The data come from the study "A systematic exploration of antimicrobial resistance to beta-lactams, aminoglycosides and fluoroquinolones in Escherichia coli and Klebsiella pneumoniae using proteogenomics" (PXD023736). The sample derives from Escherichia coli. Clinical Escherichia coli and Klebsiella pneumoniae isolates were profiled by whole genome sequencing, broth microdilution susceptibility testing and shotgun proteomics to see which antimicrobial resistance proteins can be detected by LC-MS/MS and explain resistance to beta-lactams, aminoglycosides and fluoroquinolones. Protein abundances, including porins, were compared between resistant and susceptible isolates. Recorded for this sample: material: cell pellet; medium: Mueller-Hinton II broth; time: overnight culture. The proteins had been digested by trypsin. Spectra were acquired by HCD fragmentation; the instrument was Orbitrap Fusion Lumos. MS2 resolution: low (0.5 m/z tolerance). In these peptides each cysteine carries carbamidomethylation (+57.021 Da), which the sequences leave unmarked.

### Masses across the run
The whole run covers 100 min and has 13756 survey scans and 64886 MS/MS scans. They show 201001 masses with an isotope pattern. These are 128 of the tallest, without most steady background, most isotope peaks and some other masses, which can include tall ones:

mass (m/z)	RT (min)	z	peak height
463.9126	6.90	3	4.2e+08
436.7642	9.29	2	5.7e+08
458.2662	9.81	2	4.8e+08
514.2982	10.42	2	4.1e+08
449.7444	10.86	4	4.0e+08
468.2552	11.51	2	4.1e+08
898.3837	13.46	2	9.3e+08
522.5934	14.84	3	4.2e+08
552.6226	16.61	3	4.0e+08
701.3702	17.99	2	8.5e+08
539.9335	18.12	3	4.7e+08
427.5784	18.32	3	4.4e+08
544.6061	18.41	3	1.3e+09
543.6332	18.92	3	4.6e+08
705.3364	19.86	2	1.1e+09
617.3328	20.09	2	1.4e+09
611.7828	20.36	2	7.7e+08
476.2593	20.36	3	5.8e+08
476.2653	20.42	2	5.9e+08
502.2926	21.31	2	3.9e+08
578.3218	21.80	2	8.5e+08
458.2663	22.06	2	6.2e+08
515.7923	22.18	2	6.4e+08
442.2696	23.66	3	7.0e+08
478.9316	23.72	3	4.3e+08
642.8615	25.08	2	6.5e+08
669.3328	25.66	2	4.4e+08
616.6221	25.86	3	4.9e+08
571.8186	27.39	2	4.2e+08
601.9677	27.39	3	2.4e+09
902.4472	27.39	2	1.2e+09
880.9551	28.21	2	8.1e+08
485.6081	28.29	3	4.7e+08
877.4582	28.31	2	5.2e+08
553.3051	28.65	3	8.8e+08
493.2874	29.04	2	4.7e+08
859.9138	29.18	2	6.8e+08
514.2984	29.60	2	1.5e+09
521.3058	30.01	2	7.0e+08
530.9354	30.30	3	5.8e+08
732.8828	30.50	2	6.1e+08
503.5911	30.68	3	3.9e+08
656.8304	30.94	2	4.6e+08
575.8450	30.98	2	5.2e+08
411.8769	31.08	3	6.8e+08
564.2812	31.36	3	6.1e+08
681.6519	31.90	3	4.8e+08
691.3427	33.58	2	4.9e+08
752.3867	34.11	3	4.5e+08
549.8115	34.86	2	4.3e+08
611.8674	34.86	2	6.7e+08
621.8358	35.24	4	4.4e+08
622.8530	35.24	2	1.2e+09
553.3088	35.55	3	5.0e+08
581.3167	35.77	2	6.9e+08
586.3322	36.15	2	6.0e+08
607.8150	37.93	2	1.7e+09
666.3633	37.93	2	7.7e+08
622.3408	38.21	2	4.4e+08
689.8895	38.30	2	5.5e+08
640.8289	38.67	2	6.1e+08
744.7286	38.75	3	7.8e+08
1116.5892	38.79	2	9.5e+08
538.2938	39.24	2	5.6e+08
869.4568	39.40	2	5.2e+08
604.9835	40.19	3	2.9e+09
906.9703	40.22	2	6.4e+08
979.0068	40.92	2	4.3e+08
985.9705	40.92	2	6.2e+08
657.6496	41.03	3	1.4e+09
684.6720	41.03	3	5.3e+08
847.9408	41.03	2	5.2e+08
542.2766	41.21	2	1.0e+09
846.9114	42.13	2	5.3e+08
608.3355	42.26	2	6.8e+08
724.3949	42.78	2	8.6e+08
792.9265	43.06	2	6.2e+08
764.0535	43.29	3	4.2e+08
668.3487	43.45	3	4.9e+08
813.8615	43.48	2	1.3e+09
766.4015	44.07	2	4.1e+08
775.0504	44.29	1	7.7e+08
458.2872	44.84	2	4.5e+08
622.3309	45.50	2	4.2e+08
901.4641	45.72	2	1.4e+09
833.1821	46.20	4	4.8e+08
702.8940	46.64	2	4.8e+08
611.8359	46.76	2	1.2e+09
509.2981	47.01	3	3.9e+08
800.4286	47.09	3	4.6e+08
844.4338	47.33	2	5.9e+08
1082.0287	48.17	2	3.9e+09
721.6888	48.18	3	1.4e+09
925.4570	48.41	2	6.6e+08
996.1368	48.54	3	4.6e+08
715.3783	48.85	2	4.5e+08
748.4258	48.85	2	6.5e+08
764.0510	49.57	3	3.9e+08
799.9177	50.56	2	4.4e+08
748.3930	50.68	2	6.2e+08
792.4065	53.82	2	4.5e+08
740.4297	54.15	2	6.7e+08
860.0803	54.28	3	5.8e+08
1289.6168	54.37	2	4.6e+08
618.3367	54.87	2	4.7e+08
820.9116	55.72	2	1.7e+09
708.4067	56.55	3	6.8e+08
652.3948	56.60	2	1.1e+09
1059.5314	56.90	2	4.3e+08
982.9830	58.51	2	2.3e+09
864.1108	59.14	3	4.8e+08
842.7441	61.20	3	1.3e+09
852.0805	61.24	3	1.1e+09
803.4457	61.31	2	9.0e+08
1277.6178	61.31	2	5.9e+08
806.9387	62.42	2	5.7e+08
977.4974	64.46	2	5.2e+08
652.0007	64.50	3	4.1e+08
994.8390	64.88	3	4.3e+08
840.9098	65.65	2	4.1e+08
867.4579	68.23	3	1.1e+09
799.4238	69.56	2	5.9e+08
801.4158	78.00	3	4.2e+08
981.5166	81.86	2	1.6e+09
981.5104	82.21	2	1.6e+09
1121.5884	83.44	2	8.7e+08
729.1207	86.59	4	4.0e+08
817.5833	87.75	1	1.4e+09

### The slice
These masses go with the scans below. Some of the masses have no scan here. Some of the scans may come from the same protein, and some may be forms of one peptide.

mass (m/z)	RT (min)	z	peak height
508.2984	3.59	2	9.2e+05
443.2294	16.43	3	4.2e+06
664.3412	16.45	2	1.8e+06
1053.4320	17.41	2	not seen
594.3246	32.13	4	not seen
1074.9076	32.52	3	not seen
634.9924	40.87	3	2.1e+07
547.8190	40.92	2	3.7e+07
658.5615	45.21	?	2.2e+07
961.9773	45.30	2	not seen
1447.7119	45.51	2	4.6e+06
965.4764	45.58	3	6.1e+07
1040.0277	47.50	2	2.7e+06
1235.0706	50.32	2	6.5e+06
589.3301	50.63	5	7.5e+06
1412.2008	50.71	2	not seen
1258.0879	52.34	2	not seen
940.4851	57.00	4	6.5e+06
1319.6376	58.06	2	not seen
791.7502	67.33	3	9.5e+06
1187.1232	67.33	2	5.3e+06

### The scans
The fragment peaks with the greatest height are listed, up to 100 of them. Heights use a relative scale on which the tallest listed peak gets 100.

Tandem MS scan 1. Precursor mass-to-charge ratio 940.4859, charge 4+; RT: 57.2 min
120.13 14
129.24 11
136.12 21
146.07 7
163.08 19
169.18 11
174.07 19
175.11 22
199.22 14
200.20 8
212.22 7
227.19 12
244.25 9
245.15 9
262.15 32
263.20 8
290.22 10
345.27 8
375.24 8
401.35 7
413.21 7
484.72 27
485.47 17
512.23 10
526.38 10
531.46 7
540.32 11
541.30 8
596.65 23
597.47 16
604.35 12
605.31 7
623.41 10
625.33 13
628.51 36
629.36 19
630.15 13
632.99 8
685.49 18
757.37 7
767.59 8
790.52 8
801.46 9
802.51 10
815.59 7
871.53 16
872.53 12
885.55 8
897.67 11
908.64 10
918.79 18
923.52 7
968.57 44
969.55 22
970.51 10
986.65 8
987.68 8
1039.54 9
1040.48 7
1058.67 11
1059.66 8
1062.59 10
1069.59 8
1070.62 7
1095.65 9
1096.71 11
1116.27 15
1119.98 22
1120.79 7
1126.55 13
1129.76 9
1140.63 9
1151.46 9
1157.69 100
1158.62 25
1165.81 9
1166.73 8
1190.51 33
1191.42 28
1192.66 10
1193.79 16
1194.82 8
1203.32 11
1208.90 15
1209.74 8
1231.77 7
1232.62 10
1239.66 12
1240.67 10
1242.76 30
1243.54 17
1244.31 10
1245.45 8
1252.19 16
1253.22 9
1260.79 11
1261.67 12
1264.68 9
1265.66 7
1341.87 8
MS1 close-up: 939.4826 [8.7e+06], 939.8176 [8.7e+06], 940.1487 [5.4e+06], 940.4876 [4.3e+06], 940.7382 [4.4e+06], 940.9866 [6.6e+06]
Proposed peptides:
1) W(+3.99)VLASRPHGAPVPENFRLEEDDVATPGEGQVLLR, probability 0.90
Peak assignments:
| m/z | ion |
|---|---|
| 175.11 | y1 |
| 401.35 | y3 |
| 628.51 | y5 |
| 685.49 | y6 |
| 871.53 | y8 |
| 968.57 | y9 |
| 1069.59 | y10 |
| 1140.63 | y11 |
| 1239.66 | y12 |
| 1129.76 | y20++ |
| 1242.76 | y22++ |
| 1157.69 | y32+++ |
| 1190.51 | y33+++ |
| 290.22 | b2 |
| 540.32 | b10++ |
| 1203.32 | b21++ |
| 1260.79 | b22++ |
| 1062.59 | b10-NH3 |
| 163.08 | a1 |
| 262.15 | a2 |
| 375.24 | a3 |
| 923.52 | a8 |
| 120.13 | imm(F) |
| 629.36 | y5 13C |
| 969.55 | y9 13C |
| 1240.67 | y12 13C |

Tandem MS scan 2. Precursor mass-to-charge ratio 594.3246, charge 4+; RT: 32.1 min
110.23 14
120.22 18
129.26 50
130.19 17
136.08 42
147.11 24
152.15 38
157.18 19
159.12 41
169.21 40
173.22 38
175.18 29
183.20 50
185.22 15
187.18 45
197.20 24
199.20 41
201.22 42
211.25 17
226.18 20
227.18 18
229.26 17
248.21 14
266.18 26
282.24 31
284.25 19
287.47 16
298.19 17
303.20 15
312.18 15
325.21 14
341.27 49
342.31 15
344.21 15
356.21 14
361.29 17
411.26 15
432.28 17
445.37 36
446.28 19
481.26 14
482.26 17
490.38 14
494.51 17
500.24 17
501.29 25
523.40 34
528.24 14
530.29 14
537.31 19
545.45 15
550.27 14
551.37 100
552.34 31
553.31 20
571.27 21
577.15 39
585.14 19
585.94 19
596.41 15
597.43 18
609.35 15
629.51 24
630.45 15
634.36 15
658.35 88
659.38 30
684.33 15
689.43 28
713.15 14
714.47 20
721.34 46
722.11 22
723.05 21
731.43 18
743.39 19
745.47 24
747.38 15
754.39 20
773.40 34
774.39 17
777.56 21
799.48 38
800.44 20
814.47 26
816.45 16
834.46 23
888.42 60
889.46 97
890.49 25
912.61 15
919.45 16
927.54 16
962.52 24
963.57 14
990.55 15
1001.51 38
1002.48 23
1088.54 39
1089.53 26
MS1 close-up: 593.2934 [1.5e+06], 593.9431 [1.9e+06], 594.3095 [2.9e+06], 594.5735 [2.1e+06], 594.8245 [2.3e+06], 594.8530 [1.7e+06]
Proposed peptides:
1) RALPLPVSVPSHCALM(+15.99)KPAADK, probability 0.99
Peak assignments:
| m/z | ion |
|---|---|
| 147.11 | y1 |
| 501.29 | y5 |
| 889.46 | y8 |
| 445.37 | y8++ |
| 721.34 | y13++ |
| 814.47 | y15++ |
| 912.61 | y17++ |
| 341.27 | b3 |
| 551.37 | b5 |
| 747.38 | b7 |
| 834.46 | b8 |
| 129.26 | a1 |
| 629.51 | y6 or y11++ |
| 110.23 | imm(H) |
| 552.34 | b5 13C |
| 890.49 | y8 13C |

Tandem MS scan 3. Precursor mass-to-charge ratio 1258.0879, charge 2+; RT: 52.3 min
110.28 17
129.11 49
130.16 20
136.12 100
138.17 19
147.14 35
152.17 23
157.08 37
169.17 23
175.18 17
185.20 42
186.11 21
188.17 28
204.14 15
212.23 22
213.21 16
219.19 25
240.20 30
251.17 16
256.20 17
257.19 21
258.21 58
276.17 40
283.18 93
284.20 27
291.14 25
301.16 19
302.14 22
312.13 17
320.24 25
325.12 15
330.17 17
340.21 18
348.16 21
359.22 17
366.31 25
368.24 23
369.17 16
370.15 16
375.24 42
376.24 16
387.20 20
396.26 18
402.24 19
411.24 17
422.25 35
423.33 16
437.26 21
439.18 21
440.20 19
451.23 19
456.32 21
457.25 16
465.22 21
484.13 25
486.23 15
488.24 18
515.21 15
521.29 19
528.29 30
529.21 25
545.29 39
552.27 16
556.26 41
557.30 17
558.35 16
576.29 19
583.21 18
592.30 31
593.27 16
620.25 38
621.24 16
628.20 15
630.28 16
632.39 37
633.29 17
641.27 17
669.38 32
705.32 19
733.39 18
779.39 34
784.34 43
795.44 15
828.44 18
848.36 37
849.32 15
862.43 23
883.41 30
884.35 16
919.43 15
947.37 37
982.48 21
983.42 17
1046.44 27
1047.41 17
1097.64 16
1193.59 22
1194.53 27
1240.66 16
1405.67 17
Proposed peptides:
1) AM(+15.99)TYHLDVVSAEQQM(+15.99)FSGLVEK, probability 0.90
Peak assignments:
| m/z | ion |
|---|---|
| 147.14 | y1 |
| 276.17 | y2 |
| 375.24 | y3 |
| 488.24 | y4 |
| 545.29 | y5 |
| 632.39 | y6 |
| 779.39 | y7 |
| 219.19 | b2 |
| 320.24 | b3 |
| 620.25 | b5 |
| 733.39 | b6 |
| 848.36 | b7 |
| 947.37 | b8 |
| 1046.44 | b9 |
| 129.11 | y1-H2O |
| 528.29 | y5-NH3 |
| 302.14 | b3-H2O |
| 465.22 | b4-H2O |
| 592.30 | a5 |
| 705.32 | a6 |
| 919.43 | a8 |
| 136.12 | imm(Y) |
| 621.24 | b5 13C |
| 633.29 | y6 13C |
| 849.32 | b7 13C |
| 1047.41 | b9 13C |

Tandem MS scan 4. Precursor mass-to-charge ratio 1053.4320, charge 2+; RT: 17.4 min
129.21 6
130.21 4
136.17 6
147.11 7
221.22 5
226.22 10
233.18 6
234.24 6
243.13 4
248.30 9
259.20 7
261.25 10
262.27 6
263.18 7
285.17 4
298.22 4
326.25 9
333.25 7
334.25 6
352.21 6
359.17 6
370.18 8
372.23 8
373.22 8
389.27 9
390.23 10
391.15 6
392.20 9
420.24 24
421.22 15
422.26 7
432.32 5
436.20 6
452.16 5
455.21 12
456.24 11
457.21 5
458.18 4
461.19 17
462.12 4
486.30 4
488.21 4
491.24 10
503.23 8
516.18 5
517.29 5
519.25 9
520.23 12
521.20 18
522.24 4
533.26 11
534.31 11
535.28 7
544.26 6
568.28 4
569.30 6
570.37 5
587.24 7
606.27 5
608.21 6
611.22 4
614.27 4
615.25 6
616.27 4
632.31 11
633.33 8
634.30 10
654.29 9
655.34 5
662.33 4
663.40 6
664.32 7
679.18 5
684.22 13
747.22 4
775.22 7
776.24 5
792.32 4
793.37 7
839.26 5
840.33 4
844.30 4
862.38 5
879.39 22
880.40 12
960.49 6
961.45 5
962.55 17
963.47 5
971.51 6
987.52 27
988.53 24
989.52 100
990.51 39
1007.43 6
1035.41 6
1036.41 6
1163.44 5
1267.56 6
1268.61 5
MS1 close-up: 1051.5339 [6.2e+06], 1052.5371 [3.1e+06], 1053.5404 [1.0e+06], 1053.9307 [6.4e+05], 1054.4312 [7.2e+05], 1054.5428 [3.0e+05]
Proposed peptides:
1) YCHM(+15.99)ACPYGAPQYNETK, probability 0.99
Peak assignments:
| m/z | ion |
|---|---|
| 147.11 | y1 |
| 248.30 | y2 |
| 491.24 | y4 |
| 654.29 | y5 |
| 879.39 | y7 |
| 1007.43 | y9 |
| 1267.56 | y11 |
| 634.30 | y11++ |
| 461.19 | b3 |
| 608.21 | b4 |
| 679.18 | b5 |
| 839.26 | b6 |
| 129.21 | y1-H2O |
| 359.17 | y3-H2O |
| 862.38 | y7-NH3 |
| 989.52 | y9-H2O |
| 462.12 | b3 13C |
| 655.34 | y5 13C |
| 880.40 | y7 13C |
| 990.51 | y9-H2O 13C |
| 1268.61 | y11 13C |

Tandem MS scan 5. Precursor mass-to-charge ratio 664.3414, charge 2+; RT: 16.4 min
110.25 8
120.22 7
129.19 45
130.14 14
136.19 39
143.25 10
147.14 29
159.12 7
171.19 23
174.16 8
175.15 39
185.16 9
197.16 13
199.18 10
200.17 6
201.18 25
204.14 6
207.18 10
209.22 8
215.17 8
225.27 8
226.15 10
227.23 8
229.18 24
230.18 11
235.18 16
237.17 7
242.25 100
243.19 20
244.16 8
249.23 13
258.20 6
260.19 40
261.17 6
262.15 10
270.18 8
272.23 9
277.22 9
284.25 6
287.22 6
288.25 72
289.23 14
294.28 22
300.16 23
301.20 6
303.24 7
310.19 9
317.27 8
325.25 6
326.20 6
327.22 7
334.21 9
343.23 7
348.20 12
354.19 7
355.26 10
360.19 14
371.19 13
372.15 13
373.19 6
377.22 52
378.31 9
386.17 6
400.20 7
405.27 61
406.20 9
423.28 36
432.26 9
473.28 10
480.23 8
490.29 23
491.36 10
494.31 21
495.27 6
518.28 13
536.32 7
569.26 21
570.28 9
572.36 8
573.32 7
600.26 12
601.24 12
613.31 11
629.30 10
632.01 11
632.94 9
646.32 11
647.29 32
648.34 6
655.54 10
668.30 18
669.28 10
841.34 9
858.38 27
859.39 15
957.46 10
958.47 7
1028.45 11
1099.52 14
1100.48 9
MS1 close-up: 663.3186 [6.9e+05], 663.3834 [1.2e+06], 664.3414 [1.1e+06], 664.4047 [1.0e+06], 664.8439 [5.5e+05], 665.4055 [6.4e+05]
Proposed peptides:
1) VEAAVW(+3.99)VHQER, probability 0.90
Peak assignments:
| m/z | ion |
|---|---|
| 175.15 | y1 |
| 432.26 | y3 |
| 569.26 | y4 |
| 668.30 | y5 |
| 858.38 | y6 |
| 957.46 | y7 |
| 1028.45 | y8 |
| 1099.52 | y9 |
| 229.18 | b2 |
| 300.16 | b3 |
| 371.19 | b4 |
| 287.22 | y2-NH3 |
| 841.34 | y6-NH3 |
| 354.19 | b4-NH3 |
| 201.18 | a2 |
| 272.23 | a3 |
| 343.23 | a4 |
| 655.54 | parent-H2O++ |
| 570.28 | y4 13C |
| 669.28 | y5 13C |
| 859.39 | y6 13C |
| 958.47 | y7 13C |
| 1100.48 | y9 13C |

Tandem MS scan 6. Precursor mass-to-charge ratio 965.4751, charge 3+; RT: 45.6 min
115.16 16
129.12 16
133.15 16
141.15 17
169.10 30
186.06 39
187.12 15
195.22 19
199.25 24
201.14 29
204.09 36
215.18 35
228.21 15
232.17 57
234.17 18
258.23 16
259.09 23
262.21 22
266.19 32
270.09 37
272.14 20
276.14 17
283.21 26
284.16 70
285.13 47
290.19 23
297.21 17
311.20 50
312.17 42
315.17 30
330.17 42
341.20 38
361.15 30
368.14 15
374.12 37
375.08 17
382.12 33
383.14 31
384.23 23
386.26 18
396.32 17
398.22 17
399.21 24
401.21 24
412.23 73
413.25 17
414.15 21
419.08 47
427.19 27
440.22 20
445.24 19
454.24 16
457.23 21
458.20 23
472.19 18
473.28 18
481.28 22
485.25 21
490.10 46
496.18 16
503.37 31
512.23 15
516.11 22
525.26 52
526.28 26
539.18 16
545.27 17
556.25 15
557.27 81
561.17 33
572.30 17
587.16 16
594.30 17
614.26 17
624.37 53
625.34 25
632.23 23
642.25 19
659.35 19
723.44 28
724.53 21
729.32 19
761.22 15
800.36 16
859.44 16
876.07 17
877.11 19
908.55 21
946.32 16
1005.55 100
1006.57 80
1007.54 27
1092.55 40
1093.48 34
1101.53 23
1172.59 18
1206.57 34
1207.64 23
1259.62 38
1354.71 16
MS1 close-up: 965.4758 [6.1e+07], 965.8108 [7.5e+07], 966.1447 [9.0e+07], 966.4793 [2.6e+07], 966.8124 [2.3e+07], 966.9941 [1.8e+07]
Proposed peptides:
1) ACEEAAEGQVVSPVNFNSPGQVVIAGHK, probability 0.99
Peak assignments:
| m/z | ion |
|---|---|
| 284.16 | y2 |
| 341.20 | y3 |
| 412.23 | y4 |
| 525.26 | y5 |
| 624.37 | y6 |
| 723.44 | y7 |
| 908.55 | y9 |
| 1005.55 | y10 |
| 503.37 | y10++ |
| 1092.55 | y11 |
| 1206.57 | y12 |
| 876.07 | y17++ |
| 232.17 | b2 |
| 361.15 | b3 |
| 490.10 | b4 |
| 561.17 | b5 |
| 632.23 | b6 |
| 761.22 | b7 |
| 946.32 | b9 |
| 129.12 | y1-H2O |
| 266.19 | y2-H2O |
| 204.09 | a2 |
| 413.25 | y4 13C |
| 625.34 | y6 13C |
| 1006.57 | y10 13C |
| 1093.48 | y11 13C |
| 1207.64 | y12 13C |

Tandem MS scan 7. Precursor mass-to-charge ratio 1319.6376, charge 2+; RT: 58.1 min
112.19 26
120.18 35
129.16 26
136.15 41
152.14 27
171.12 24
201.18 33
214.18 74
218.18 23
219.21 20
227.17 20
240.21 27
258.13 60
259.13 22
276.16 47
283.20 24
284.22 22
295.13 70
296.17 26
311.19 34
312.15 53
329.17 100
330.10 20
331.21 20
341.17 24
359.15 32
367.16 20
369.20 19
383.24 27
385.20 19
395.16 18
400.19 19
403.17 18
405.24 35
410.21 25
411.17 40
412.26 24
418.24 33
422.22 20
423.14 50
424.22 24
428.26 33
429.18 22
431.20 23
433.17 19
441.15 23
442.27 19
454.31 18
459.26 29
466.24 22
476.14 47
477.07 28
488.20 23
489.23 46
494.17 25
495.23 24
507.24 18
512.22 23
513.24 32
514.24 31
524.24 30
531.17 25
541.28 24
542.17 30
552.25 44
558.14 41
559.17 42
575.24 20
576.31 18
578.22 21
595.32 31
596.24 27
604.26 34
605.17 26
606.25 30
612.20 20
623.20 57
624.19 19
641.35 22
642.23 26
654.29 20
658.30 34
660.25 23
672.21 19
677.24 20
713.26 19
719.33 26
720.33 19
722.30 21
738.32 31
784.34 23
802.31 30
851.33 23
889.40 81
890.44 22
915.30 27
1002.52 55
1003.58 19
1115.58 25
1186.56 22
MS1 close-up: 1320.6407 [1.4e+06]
Proposed peptides:
1) FM(+15.99)QEAVPEGTGAM(+15.99)AAIIGLDDASIAK, probability 0.99
Peak assignments:
| m/z | ion |
|---|---|
| 218.18 | y2 |
| 331.21 | y3 |
| 418.24 | y4 |
| 489.23 | y5 |
| 604.26 | y6 |
| 719.33 | y7 |
| 889.40 | y9 |
| 1002.52 | y10 |
| 1115.58 | y11 |
| 1186.56 | y12 |
| 738.32 | y15++ |
| 295.13 | b2 |
| 423.14 | b3 |
| 552.25 | b4 |
| 623.20 | b5 |
| 722.30 | b6 |
| 400.19 | y4-H2O |
| 606.25 | b5-NH3 |
| 802.31 | b7-NH3 |
| 395.16 | a3 |
| 524.24 | a4 |
| 624.19 | b5 13C |
| 890.44 | y9 13C |
| 1003.58 | y10 13C |

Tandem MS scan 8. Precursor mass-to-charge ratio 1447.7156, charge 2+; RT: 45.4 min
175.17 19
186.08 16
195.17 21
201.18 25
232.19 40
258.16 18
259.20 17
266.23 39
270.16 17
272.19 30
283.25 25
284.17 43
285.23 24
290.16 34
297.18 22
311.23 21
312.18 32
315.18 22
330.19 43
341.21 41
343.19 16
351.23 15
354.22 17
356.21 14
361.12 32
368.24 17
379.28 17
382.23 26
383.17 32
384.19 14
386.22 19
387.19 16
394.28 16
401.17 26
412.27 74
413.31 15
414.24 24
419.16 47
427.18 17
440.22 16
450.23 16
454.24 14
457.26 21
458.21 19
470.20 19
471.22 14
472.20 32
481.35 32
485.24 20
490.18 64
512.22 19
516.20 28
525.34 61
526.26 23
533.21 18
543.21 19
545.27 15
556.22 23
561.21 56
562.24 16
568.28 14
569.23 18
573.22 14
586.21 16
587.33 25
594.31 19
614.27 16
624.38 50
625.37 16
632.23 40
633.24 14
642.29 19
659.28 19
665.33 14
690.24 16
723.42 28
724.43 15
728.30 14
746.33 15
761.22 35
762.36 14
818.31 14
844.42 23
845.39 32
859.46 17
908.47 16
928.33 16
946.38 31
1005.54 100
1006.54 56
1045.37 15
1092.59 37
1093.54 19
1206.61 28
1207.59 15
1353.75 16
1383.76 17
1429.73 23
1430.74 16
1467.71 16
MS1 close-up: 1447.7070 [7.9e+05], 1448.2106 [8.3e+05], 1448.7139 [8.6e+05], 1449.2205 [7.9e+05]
The same neutral mass as scan 6, in a different charge state and at about the same time. The peaks in common include that scan's y4, y5, y6, y7, y9, y10, y11 and y12.
Proposed peptides:
1) ACEEAAEGQVVSPVNFNSPGQVVIAGHK, probability 0.99
Peak assignments:
| m/z | ion |
|---|---|
| 284.17 | y2 |
| 341.21 | y3 |
| 412.27 | y4 |
| 525.34 | y5 |
| 624.38 | y6 |
| 723.42 | y7 |
| 908.47 | y9 |
| 1005.54 | y10 |
| 1092.59 | y11 |
| 1206.61 | y12 |
| 1353.75 | y13 |
| 1467.71 | y14 |
| 232.19 | b2 |
| 361.12 | b3 |
| 490.18 | b4 |
| 561.21 | b5 |
| 632.23 | b6 |
| 761.22 | b7 |
| 818.31 | b8 |
| 946.38 | b9 |
| 1045.37 | b10 |
| 266.23 | y2-H2O |
| 394.28 | y4-H2O |
| 343.19 | b3-H2O |
| 472.20 | b4-H2O |
| 543.21 | b5-H2O |
| 614.27 | b6-H2O |
| 928.33 | b9-H2O |
| 533.21 | a5 |
| 413.31 | y4 13C |
| 526.26 | y5 13C |
| 562.24 | b5 13C |
| 625.37 | y6 13C |
| 633.24 | b6 13C |
| 724.43 | y7 13C |
| 762.36 | b7 13C |
| 1006.54 | y10 13C |
| 1093.54 | y11 13C |
| 1207.59 | y12 13C |

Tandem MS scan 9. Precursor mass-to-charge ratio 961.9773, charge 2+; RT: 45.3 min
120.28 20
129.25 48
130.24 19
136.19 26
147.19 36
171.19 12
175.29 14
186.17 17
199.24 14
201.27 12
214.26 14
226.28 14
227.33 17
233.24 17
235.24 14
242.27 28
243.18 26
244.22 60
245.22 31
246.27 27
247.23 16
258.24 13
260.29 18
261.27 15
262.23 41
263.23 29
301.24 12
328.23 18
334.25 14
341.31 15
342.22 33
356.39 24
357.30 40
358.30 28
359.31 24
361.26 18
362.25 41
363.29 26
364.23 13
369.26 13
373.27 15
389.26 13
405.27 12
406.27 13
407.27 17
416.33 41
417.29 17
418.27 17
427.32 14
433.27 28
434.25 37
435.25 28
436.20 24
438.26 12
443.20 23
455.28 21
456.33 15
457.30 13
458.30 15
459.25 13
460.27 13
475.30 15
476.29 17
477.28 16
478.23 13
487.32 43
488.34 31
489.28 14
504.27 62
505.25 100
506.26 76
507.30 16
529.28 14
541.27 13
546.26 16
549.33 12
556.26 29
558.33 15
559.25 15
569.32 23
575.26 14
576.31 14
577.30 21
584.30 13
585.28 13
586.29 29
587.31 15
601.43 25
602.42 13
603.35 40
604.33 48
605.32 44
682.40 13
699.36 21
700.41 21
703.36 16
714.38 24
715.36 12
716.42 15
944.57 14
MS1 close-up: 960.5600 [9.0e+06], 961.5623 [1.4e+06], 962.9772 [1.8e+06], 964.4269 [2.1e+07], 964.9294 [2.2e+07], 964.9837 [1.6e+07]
Proposed peptides:
1) GADGYLLKDM(+15.99)EPEDLLK, probability 0.99
Peak assignments:
| m/z | ion |
|---|---|
| 147.19 | y1 |
| 260.29 | y2 |
| 373.27 | y3 |
| 714.38 | y6 |
| 129.25 | b2 |
| 244.22 | b3 |
| 301.24 | b4 |
| 577.30 | b6 |
| 242.27 | y2-H2O |
| 549.33 | a6 |
| 136.19 | imm(Y) |
| 715.36 | y6 13C |

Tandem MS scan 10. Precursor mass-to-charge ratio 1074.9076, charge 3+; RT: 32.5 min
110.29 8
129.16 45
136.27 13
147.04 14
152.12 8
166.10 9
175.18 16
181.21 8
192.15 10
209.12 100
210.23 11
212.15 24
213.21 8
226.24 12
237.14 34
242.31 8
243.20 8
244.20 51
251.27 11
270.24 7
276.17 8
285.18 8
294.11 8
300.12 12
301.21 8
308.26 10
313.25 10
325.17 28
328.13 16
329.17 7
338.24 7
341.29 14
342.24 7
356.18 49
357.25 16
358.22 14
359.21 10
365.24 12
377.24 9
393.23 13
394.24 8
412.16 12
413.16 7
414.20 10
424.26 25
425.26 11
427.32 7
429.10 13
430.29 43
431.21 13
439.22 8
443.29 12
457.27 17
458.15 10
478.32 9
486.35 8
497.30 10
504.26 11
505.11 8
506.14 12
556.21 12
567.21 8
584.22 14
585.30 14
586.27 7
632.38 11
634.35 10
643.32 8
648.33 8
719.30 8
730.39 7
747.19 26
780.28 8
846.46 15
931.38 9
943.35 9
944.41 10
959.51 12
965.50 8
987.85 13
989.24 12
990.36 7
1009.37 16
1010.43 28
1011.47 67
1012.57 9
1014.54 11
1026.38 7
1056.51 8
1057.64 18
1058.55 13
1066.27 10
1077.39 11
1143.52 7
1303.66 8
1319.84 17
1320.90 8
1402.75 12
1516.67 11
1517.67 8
Proposed peptides:
1) AHFTKPNIVIKPNANSRPTGDTTGYLANPK, probability 0.90
Peak assignments:
| m/z | ion |
|---|---|
| 147.04 | y1 |
| 244.20 | y2 |
| 358.22 | y3 |
| 1319.84 | y25++ |
| 209.12 | b2 |
| 356.18 | b3 |
| 457.27 | b4 |
| 585.30 | b5 |
| 129.16 | y1-H2O |
| 338.24 | b3-H2O |
| 439.22 | b4-H2O |
| 181.21 | a2 |
| 328.13 | a3 |
| 846.46 | y16++ or y8-NH3 |
| 357.25 | b3 13C |
| 586.27 | b5 13C |

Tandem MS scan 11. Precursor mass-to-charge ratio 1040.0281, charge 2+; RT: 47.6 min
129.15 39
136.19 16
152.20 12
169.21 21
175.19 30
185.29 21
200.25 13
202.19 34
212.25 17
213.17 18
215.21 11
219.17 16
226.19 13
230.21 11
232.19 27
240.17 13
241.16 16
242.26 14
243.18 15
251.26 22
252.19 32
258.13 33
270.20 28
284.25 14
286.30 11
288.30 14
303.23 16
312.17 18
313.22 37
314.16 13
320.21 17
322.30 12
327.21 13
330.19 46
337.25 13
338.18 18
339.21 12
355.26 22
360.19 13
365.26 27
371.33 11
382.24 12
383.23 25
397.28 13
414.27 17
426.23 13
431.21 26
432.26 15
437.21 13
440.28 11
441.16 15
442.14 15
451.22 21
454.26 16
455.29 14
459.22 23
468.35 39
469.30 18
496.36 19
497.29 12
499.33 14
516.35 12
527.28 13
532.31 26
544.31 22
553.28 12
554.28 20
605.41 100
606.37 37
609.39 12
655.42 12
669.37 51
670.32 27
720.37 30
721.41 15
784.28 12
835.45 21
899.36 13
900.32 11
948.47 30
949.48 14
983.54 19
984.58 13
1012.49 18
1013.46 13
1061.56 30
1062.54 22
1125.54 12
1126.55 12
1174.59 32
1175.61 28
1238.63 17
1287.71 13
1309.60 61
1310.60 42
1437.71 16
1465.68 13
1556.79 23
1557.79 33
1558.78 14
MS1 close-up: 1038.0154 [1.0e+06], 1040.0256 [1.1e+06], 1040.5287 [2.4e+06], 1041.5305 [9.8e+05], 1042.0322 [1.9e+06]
Proposed peptides:
1) SNQEPATILLIDDHPM(+15.99)LR, probability 0.99
Peak assignments:
| m/z | ion |
|---|---|
| 175.19 | y1 |
| 288.30 | y2 |
| 532.31 | y4 |
| 669.37 | y5 |
| 784.28 | y6 |
| 899.36 | y7 |
| 1012.49 | y8 |
| 1125.54 | y9 |
| 1238.63 | y10 |
| 202.19 | b2 |
| 330.19 | b3 |
| 459.22 | b4 |
| 270.20 | y2-H2O |
| 312.17 | b3-H2O |
| 313.22 | b3-NH3 |
| 441.16 | b4-H2O |
| 609.39 | b6-H2O |
| 431.21 | a4 |
| 670.32 | y5 13C |
| 1013.46 | y8 13C |

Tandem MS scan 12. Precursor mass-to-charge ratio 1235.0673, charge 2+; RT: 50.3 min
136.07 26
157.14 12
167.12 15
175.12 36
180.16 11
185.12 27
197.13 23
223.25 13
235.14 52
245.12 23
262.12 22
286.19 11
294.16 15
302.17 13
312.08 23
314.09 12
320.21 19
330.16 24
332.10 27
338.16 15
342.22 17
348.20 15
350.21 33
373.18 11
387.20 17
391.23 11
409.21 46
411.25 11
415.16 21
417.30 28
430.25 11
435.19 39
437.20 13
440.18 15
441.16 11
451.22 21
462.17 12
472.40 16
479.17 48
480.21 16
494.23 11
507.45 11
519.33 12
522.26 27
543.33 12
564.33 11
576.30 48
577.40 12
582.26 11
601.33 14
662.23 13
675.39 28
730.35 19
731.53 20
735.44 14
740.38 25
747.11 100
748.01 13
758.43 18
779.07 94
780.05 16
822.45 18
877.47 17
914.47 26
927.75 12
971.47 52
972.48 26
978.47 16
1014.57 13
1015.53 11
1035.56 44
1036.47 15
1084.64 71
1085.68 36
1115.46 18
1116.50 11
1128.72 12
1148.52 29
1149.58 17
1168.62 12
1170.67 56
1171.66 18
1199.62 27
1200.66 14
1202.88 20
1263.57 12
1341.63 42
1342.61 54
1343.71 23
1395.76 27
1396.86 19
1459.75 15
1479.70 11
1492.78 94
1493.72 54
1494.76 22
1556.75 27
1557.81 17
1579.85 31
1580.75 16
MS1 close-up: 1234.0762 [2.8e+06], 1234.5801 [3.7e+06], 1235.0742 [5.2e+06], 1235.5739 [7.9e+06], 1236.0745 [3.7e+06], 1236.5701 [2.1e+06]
Proposed peptides:
1) M(+15.99)SDEPSYSPPVDIGGVM(+15.99)VGGTVSR, probability 0.99
Peak assignments:
| m/z | ion |
|---|---|
| 175.12 | y1 |
| 262.12 | y2 |
| 519.33 | y5 |
| 576.30 | y6 |
| 675.39 | y7 |
| 822.45 | y8 |
| 978.47 | y10 |
| 1035.56 | y11 |
| 1148.52 | y12 |
| 1263.57 | y13 |
| 1459.75 | y15 |
| 730.35 | y15++ |
| 1556.75 | y16 |
| 779.07 | y16++ |
| 235.14 | b2 |
| 350.21 | b3 |
| 479.17 | b4 |
| 157.14 | y1-H2O |
| 245.12 | y2-NH3 |
| 332.10 | b3-H2O |
| 451.22 | a4 |
| 462.17 | y4 or b4-NH3 |
| 136.07 | imm(Y) |
| 480.21 | b4 13C |
| 577.40 | y6 13C |
| 1036.47 | y11 13C |
| 1149.58 | y12 13C |
| 1557.81 | y16 13C |

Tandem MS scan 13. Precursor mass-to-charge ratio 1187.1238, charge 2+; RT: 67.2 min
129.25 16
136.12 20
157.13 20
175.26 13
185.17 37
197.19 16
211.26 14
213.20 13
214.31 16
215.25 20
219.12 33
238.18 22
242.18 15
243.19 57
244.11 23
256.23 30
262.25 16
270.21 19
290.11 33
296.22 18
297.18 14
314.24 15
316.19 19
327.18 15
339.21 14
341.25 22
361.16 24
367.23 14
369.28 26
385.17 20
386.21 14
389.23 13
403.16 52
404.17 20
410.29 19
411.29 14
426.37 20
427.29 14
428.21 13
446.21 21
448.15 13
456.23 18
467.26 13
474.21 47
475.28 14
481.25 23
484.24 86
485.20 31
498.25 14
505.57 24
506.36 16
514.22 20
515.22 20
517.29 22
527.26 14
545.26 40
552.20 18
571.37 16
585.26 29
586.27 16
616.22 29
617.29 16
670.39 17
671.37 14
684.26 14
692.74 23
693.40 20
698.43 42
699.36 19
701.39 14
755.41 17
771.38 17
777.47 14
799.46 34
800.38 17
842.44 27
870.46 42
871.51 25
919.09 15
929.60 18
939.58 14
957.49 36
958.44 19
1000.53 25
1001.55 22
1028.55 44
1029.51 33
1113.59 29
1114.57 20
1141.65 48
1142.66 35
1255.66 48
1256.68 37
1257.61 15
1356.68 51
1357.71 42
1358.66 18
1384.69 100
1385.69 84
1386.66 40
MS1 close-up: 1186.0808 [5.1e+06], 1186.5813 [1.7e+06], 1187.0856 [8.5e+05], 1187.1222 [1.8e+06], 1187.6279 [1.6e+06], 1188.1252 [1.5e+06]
Proposed peptides:
1) RIVDTLTASALNEPSAM(+15.99)AAALEL, probability 0.99
Peak assignments:
| m/z | ion |
|---|---|
| 270.21 | b2 |
| 369.28 | b3 |
| 484.24 | b4 |
| 585.26 | b5 |
| 698.43 | b6 |
| 799.46 | b7 |
| 870.46 | b8 |
| 957.49 | b9 |
| 1028.55 | b10 |
| 1141.65 | b11 |
| 1255.66 | b12 |
| 1384.69 | b13 |
| 498.25 | y5-H2O |
| 467.26 | b4-NH3 |
| 939.58 | b9-H2O |
| 242.18 | a2 |
| 341.25 | a3 |
| 456.23 | a4 |
| 670.39 | a6 |
| 771.38 | a7 |
| 842.44 | a8 |
| 1000.53 | a10 |
| 929.60 | a9 or b18++ |
| 485.20 | b4 13C |
| 699.36 | b6 13C |
| 800.38 | b7 13C |
| 871.51 | b8 13C |
| 958.44 | b9 13C |
| 1029.51 | b10 13C |
| 1142.66 | b11 13C |
| 1256.68 | b12 13C |
| 1385.69 | b13 13C |

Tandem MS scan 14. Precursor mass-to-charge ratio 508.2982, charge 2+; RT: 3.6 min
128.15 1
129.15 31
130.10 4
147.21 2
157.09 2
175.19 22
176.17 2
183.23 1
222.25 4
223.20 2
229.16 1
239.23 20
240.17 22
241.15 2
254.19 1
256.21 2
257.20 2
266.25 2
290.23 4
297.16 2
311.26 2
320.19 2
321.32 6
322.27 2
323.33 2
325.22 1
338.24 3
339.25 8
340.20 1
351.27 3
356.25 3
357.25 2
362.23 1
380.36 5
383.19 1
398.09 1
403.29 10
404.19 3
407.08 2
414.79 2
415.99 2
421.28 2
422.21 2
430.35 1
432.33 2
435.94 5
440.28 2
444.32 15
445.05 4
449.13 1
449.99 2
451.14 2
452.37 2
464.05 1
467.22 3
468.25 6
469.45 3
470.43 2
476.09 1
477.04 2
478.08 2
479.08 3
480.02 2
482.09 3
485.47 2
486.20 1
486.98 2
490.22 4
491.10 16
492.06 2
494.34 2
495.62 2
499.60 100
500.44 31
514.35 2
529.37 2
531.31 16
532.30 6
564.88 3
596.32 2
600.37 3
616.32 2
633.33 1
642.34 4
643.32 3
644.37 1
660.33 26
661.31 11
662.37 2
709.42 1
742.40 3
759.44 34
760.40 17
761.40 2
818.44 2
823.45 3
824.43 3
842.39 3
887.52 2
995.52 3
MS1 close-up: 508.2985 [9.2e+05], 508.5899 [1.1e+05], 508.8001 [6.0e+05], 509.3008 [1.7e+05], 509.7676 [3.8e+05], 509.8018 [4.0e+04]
Proposed peptides:
1) QKVEKLDR, probability 0.99
Peak assignments:
| m/z | ion |
|---|---|
| 175.19 | y1 |
| 290.23 | y2 |
| 403.29 | y3 |
| 531.31 | y4 |
| 660.33 | y5 |
| 759.44 | y6 |
| 380.36 | y6++ |
| 887.52 | y7 |
| 444.32 | y7++ |
| 356.25 | b3 |
| 157.09 | y1-H2O |
| 642.34 | y5-H2O |
| 742.40 | y6-NH3 |
| 239.23 | b2-H2O |
| 240.17 | b2-NH3 |
| 338.24 | b3-H2O |
| 339.25 | b3-NH3 |
| 467.22 | b4-H2O |
| 468.25 | b4-NH3 |
| 823.45 | b7-H2O |
| 824.43 | b7-NH3 |
| 499.60 | parent-H2O++ |
| 404.19 | y3 13C |
| 532.30 | y4 13C |
| 661.31 | y5 13C |
| 760.40 | y6 13C |

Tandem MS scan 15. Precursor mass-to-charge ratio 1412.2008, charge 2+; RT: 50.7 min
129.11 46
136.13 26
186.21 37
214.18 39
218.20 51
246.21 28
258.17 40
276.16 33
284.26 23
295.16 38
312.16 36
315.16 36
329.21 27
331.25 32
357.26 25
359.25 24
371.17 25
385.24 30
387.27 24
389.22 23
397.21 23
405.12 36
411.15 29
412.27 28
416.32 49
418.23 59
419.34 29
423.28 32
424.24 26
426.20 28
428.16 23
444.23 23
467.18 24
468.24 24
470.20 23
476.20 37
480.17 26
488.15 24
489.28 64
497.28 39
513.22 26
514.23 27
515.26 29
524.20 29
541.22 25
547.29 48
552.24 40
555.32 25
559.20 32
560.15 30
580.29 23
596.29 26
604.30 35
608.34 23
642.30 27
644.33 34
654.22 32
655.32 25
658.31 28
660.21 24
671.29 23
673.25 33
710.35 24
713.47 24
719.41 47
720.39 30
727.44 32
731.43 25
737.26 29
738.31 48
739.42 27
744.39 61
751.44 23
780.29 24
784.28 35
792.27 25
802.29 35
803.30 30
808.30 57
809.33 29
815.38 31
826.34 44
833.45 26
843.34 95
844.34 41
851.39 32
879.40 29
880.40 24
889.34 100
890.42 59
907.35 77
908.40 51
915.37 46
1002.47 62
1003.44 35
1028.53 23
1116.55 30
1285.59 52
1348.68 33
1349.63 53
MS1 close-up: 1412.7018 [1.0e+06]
Compared with scan 7, this peptide measures about 185.13 Da heavier. Recurring here: that scan's y2, y3, y4, y5, y6, y7, y10 and y15++. Moved by the same mass: that scan's b2 to 480.17 (b4 here), b3 to 608.34 (b5 here), b4 to 737.26 (b6 here), b5 to 808.30 (b7 here), b6 to 907.35 (b8 here).
Proposed peptides:
1) GKFM(+15.99)QEAVPEGTGAM(+15.99)AAIIGLDDASIAK, probability 0.99
Peak assignments:
| m/z | ion |
|---|---|
| 218.20 | y2 |
| 331.25 | y3 |
| 418.23 | y4 |
| 489.28 | y5 |
| 604.30 | y6 |
| 719.41 | y7 |
| 1002.47 | y10 |
| 738.31 | y15++ |
| 186.21 | b2 |
| 480.17 | b4 |
| 608.34 | b5 |
| 737.26 | b6 |
| 808.30 | b7 |
| 907.35 | b8 |
| 1348.68 | b13 |
| 315.16 | b3-H2O |
| 1116.55 | b10-NH3 |
| 580.29 | a5 |
| 780.29 | a7 |
| 879.40 | a8 |
| 889.34 | y9 or b8-H2O |
| 809.33 | b7 13C |
| 908.40 | b8 13C |
| 1003.44 | y10 13C |

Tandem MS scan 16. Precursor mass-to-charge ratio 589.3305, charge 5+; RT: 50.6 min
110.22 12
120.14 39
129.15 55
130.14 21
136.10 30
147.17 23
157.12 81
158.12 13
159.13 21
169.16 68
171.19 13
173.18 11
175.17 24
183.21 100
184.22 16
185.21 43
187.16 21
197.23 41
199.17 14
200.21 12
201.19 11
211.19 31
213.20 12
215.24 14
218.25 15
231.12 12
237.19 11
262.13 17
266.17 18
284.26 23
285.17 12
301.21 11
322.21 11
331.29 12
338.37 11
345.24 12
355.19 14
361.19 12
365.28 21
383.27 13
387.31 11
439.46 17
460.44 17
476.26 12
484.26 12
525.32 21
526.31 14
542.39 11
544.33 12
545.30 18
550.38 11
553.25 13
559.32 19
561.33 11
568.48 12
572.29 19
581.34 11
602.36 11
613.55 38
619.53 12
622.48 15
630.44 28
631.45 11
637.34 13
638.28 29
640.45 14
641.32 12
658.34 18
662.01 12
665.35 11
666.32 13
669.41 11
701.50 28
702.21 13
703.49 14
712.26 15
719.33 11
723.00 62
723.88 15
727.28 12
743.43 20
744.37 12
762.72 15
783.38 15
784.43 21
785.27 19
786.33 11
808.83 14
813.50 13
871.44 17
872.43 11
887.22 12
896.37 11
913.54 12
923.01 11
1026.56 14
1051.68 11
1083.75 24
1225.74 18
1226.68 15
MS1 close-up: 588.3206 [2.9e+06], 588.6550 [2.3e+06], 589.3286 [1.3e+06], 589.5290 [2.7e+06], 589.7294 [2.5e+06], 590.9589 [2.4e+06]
Proposed peptides:
1) ALPLPVSVPSHCALM(+15.99)KPAADKLAVELAK, probability 0.99
Peak assignments:
| m/z | ion |
|---|---|
| 147.17 | y1 |
| 218.25 | y2 |
| 331.29 | y3 |
| 460.44 | y4 |
| 559.32 | y5 |
| 630.44 | y6 |
| 743.43 | y7 |
| 1225.74 | y12 |
| 613.55 | y12++ |
| 923.01 | y17++ |
| 1083.75 | y20++ |
| 723.00 | y20+++ |
| 185.21 | b2 |
| 665.35 | b13++ |
| 129.15 | y1-H2O |
| 542.39 | y5-NH3 |
| 157.12 | a2 |
| 110.22 | imm(H) |
| 631.45 | y6 13C |
| 744.37 | y7 13C |
| 1226.68 | y12 13C |

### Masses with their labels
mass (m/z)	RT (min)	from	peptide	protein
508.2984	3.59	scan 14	QKVEKLDR	def
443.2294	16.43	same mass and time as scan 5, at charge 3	VEAAVW(+3.99)VHQER	narL
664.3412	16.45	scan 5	VEAAVW(+3.99)VHQER	narL
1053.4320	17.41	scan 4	YCHM(+15.99)ACPYGAPQYNETK	dmsB
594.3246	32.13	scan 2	RALPLPVSVPSHCALM(+15.99)KPAADK	fabD
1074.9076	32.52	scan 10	AHFTKPNIVIKPNANSRPTGDTTGYLANPK	dmsB
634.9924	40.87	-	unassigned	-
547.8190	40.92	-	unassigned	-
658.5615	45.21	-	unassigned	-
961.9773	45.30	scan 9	GADGYLLKDM(+15.99)EPEDLLK	narL
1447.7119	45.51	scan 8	ACEEAAEGQVVSPVNFNSPGQVVIAGHK	fabD
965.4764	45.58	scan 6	ACEEAAEGQVVSPVNFNSPGQVVIAGHK	fabD
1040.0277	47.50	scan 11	SNQEPATILLIDDHPM(+15.99)LR	narL
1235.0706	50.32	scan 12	M(+15.99)SDEPSYSPPVDIGGVM(+15.99)VGGTVSR	curA
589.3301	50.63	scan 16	ALPLPVSVPSHCALM(+15.99)KPAADKLAVELAK	fabD
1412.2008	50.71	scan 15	GKFM(+15.99)QEAVPEGTGAM(+15.99)AAIIGLDDASIAK	fabD
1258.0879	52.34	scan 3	AM(+15.99)TYHLDVVSAEQQM(+15.99)FSGLVEK	atpC
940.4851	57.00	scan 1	W(+3.99)VLASRPHGAPVPENFRLEEDDVATPGEGQVLLR	curA
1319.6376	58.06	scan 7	FM(+15.99)QEAVPEGTGAM(+15.99)AAIIGLDDASIAK	fabD
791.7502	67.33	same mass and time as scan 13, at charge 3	RIVDTLTASALNEPSAM(+15.99)AAALEL	fabD
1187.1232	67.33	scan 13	RIVDTLTASALNEPSAM(+15.99)AAALEL	fabD

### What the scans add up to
- Scans 1 and 12: 2 peptides of NADPH-dependent curcumin reductase (curA, P76113). These scans cover residues 11-44 and 58-81 of its 345 residues.
- Scans 2, 6, 7, 8, 13, 15 and 16: 6 peptides of Malonyl CoA-acyl carrier protein transacylase (fabD, P0AAI9). These scans cover residues 118-173, 190-218 and 287-309 of its 309 residues.
- Scans 4 and 10: 2 peptides of Anaerobic dimethyl sulfoxide reductase chain B (dmsB, P18776). These scans cover residues 104-120 and 174-203 of its 205 residues.
- Scans 5, 9 and 11: 3 peptides of Nitrate/nitrite response regulator protein NarL (narL, P0AF30). These scans cover residues 2-19, 102-118 and 204-214 of its 216 residues.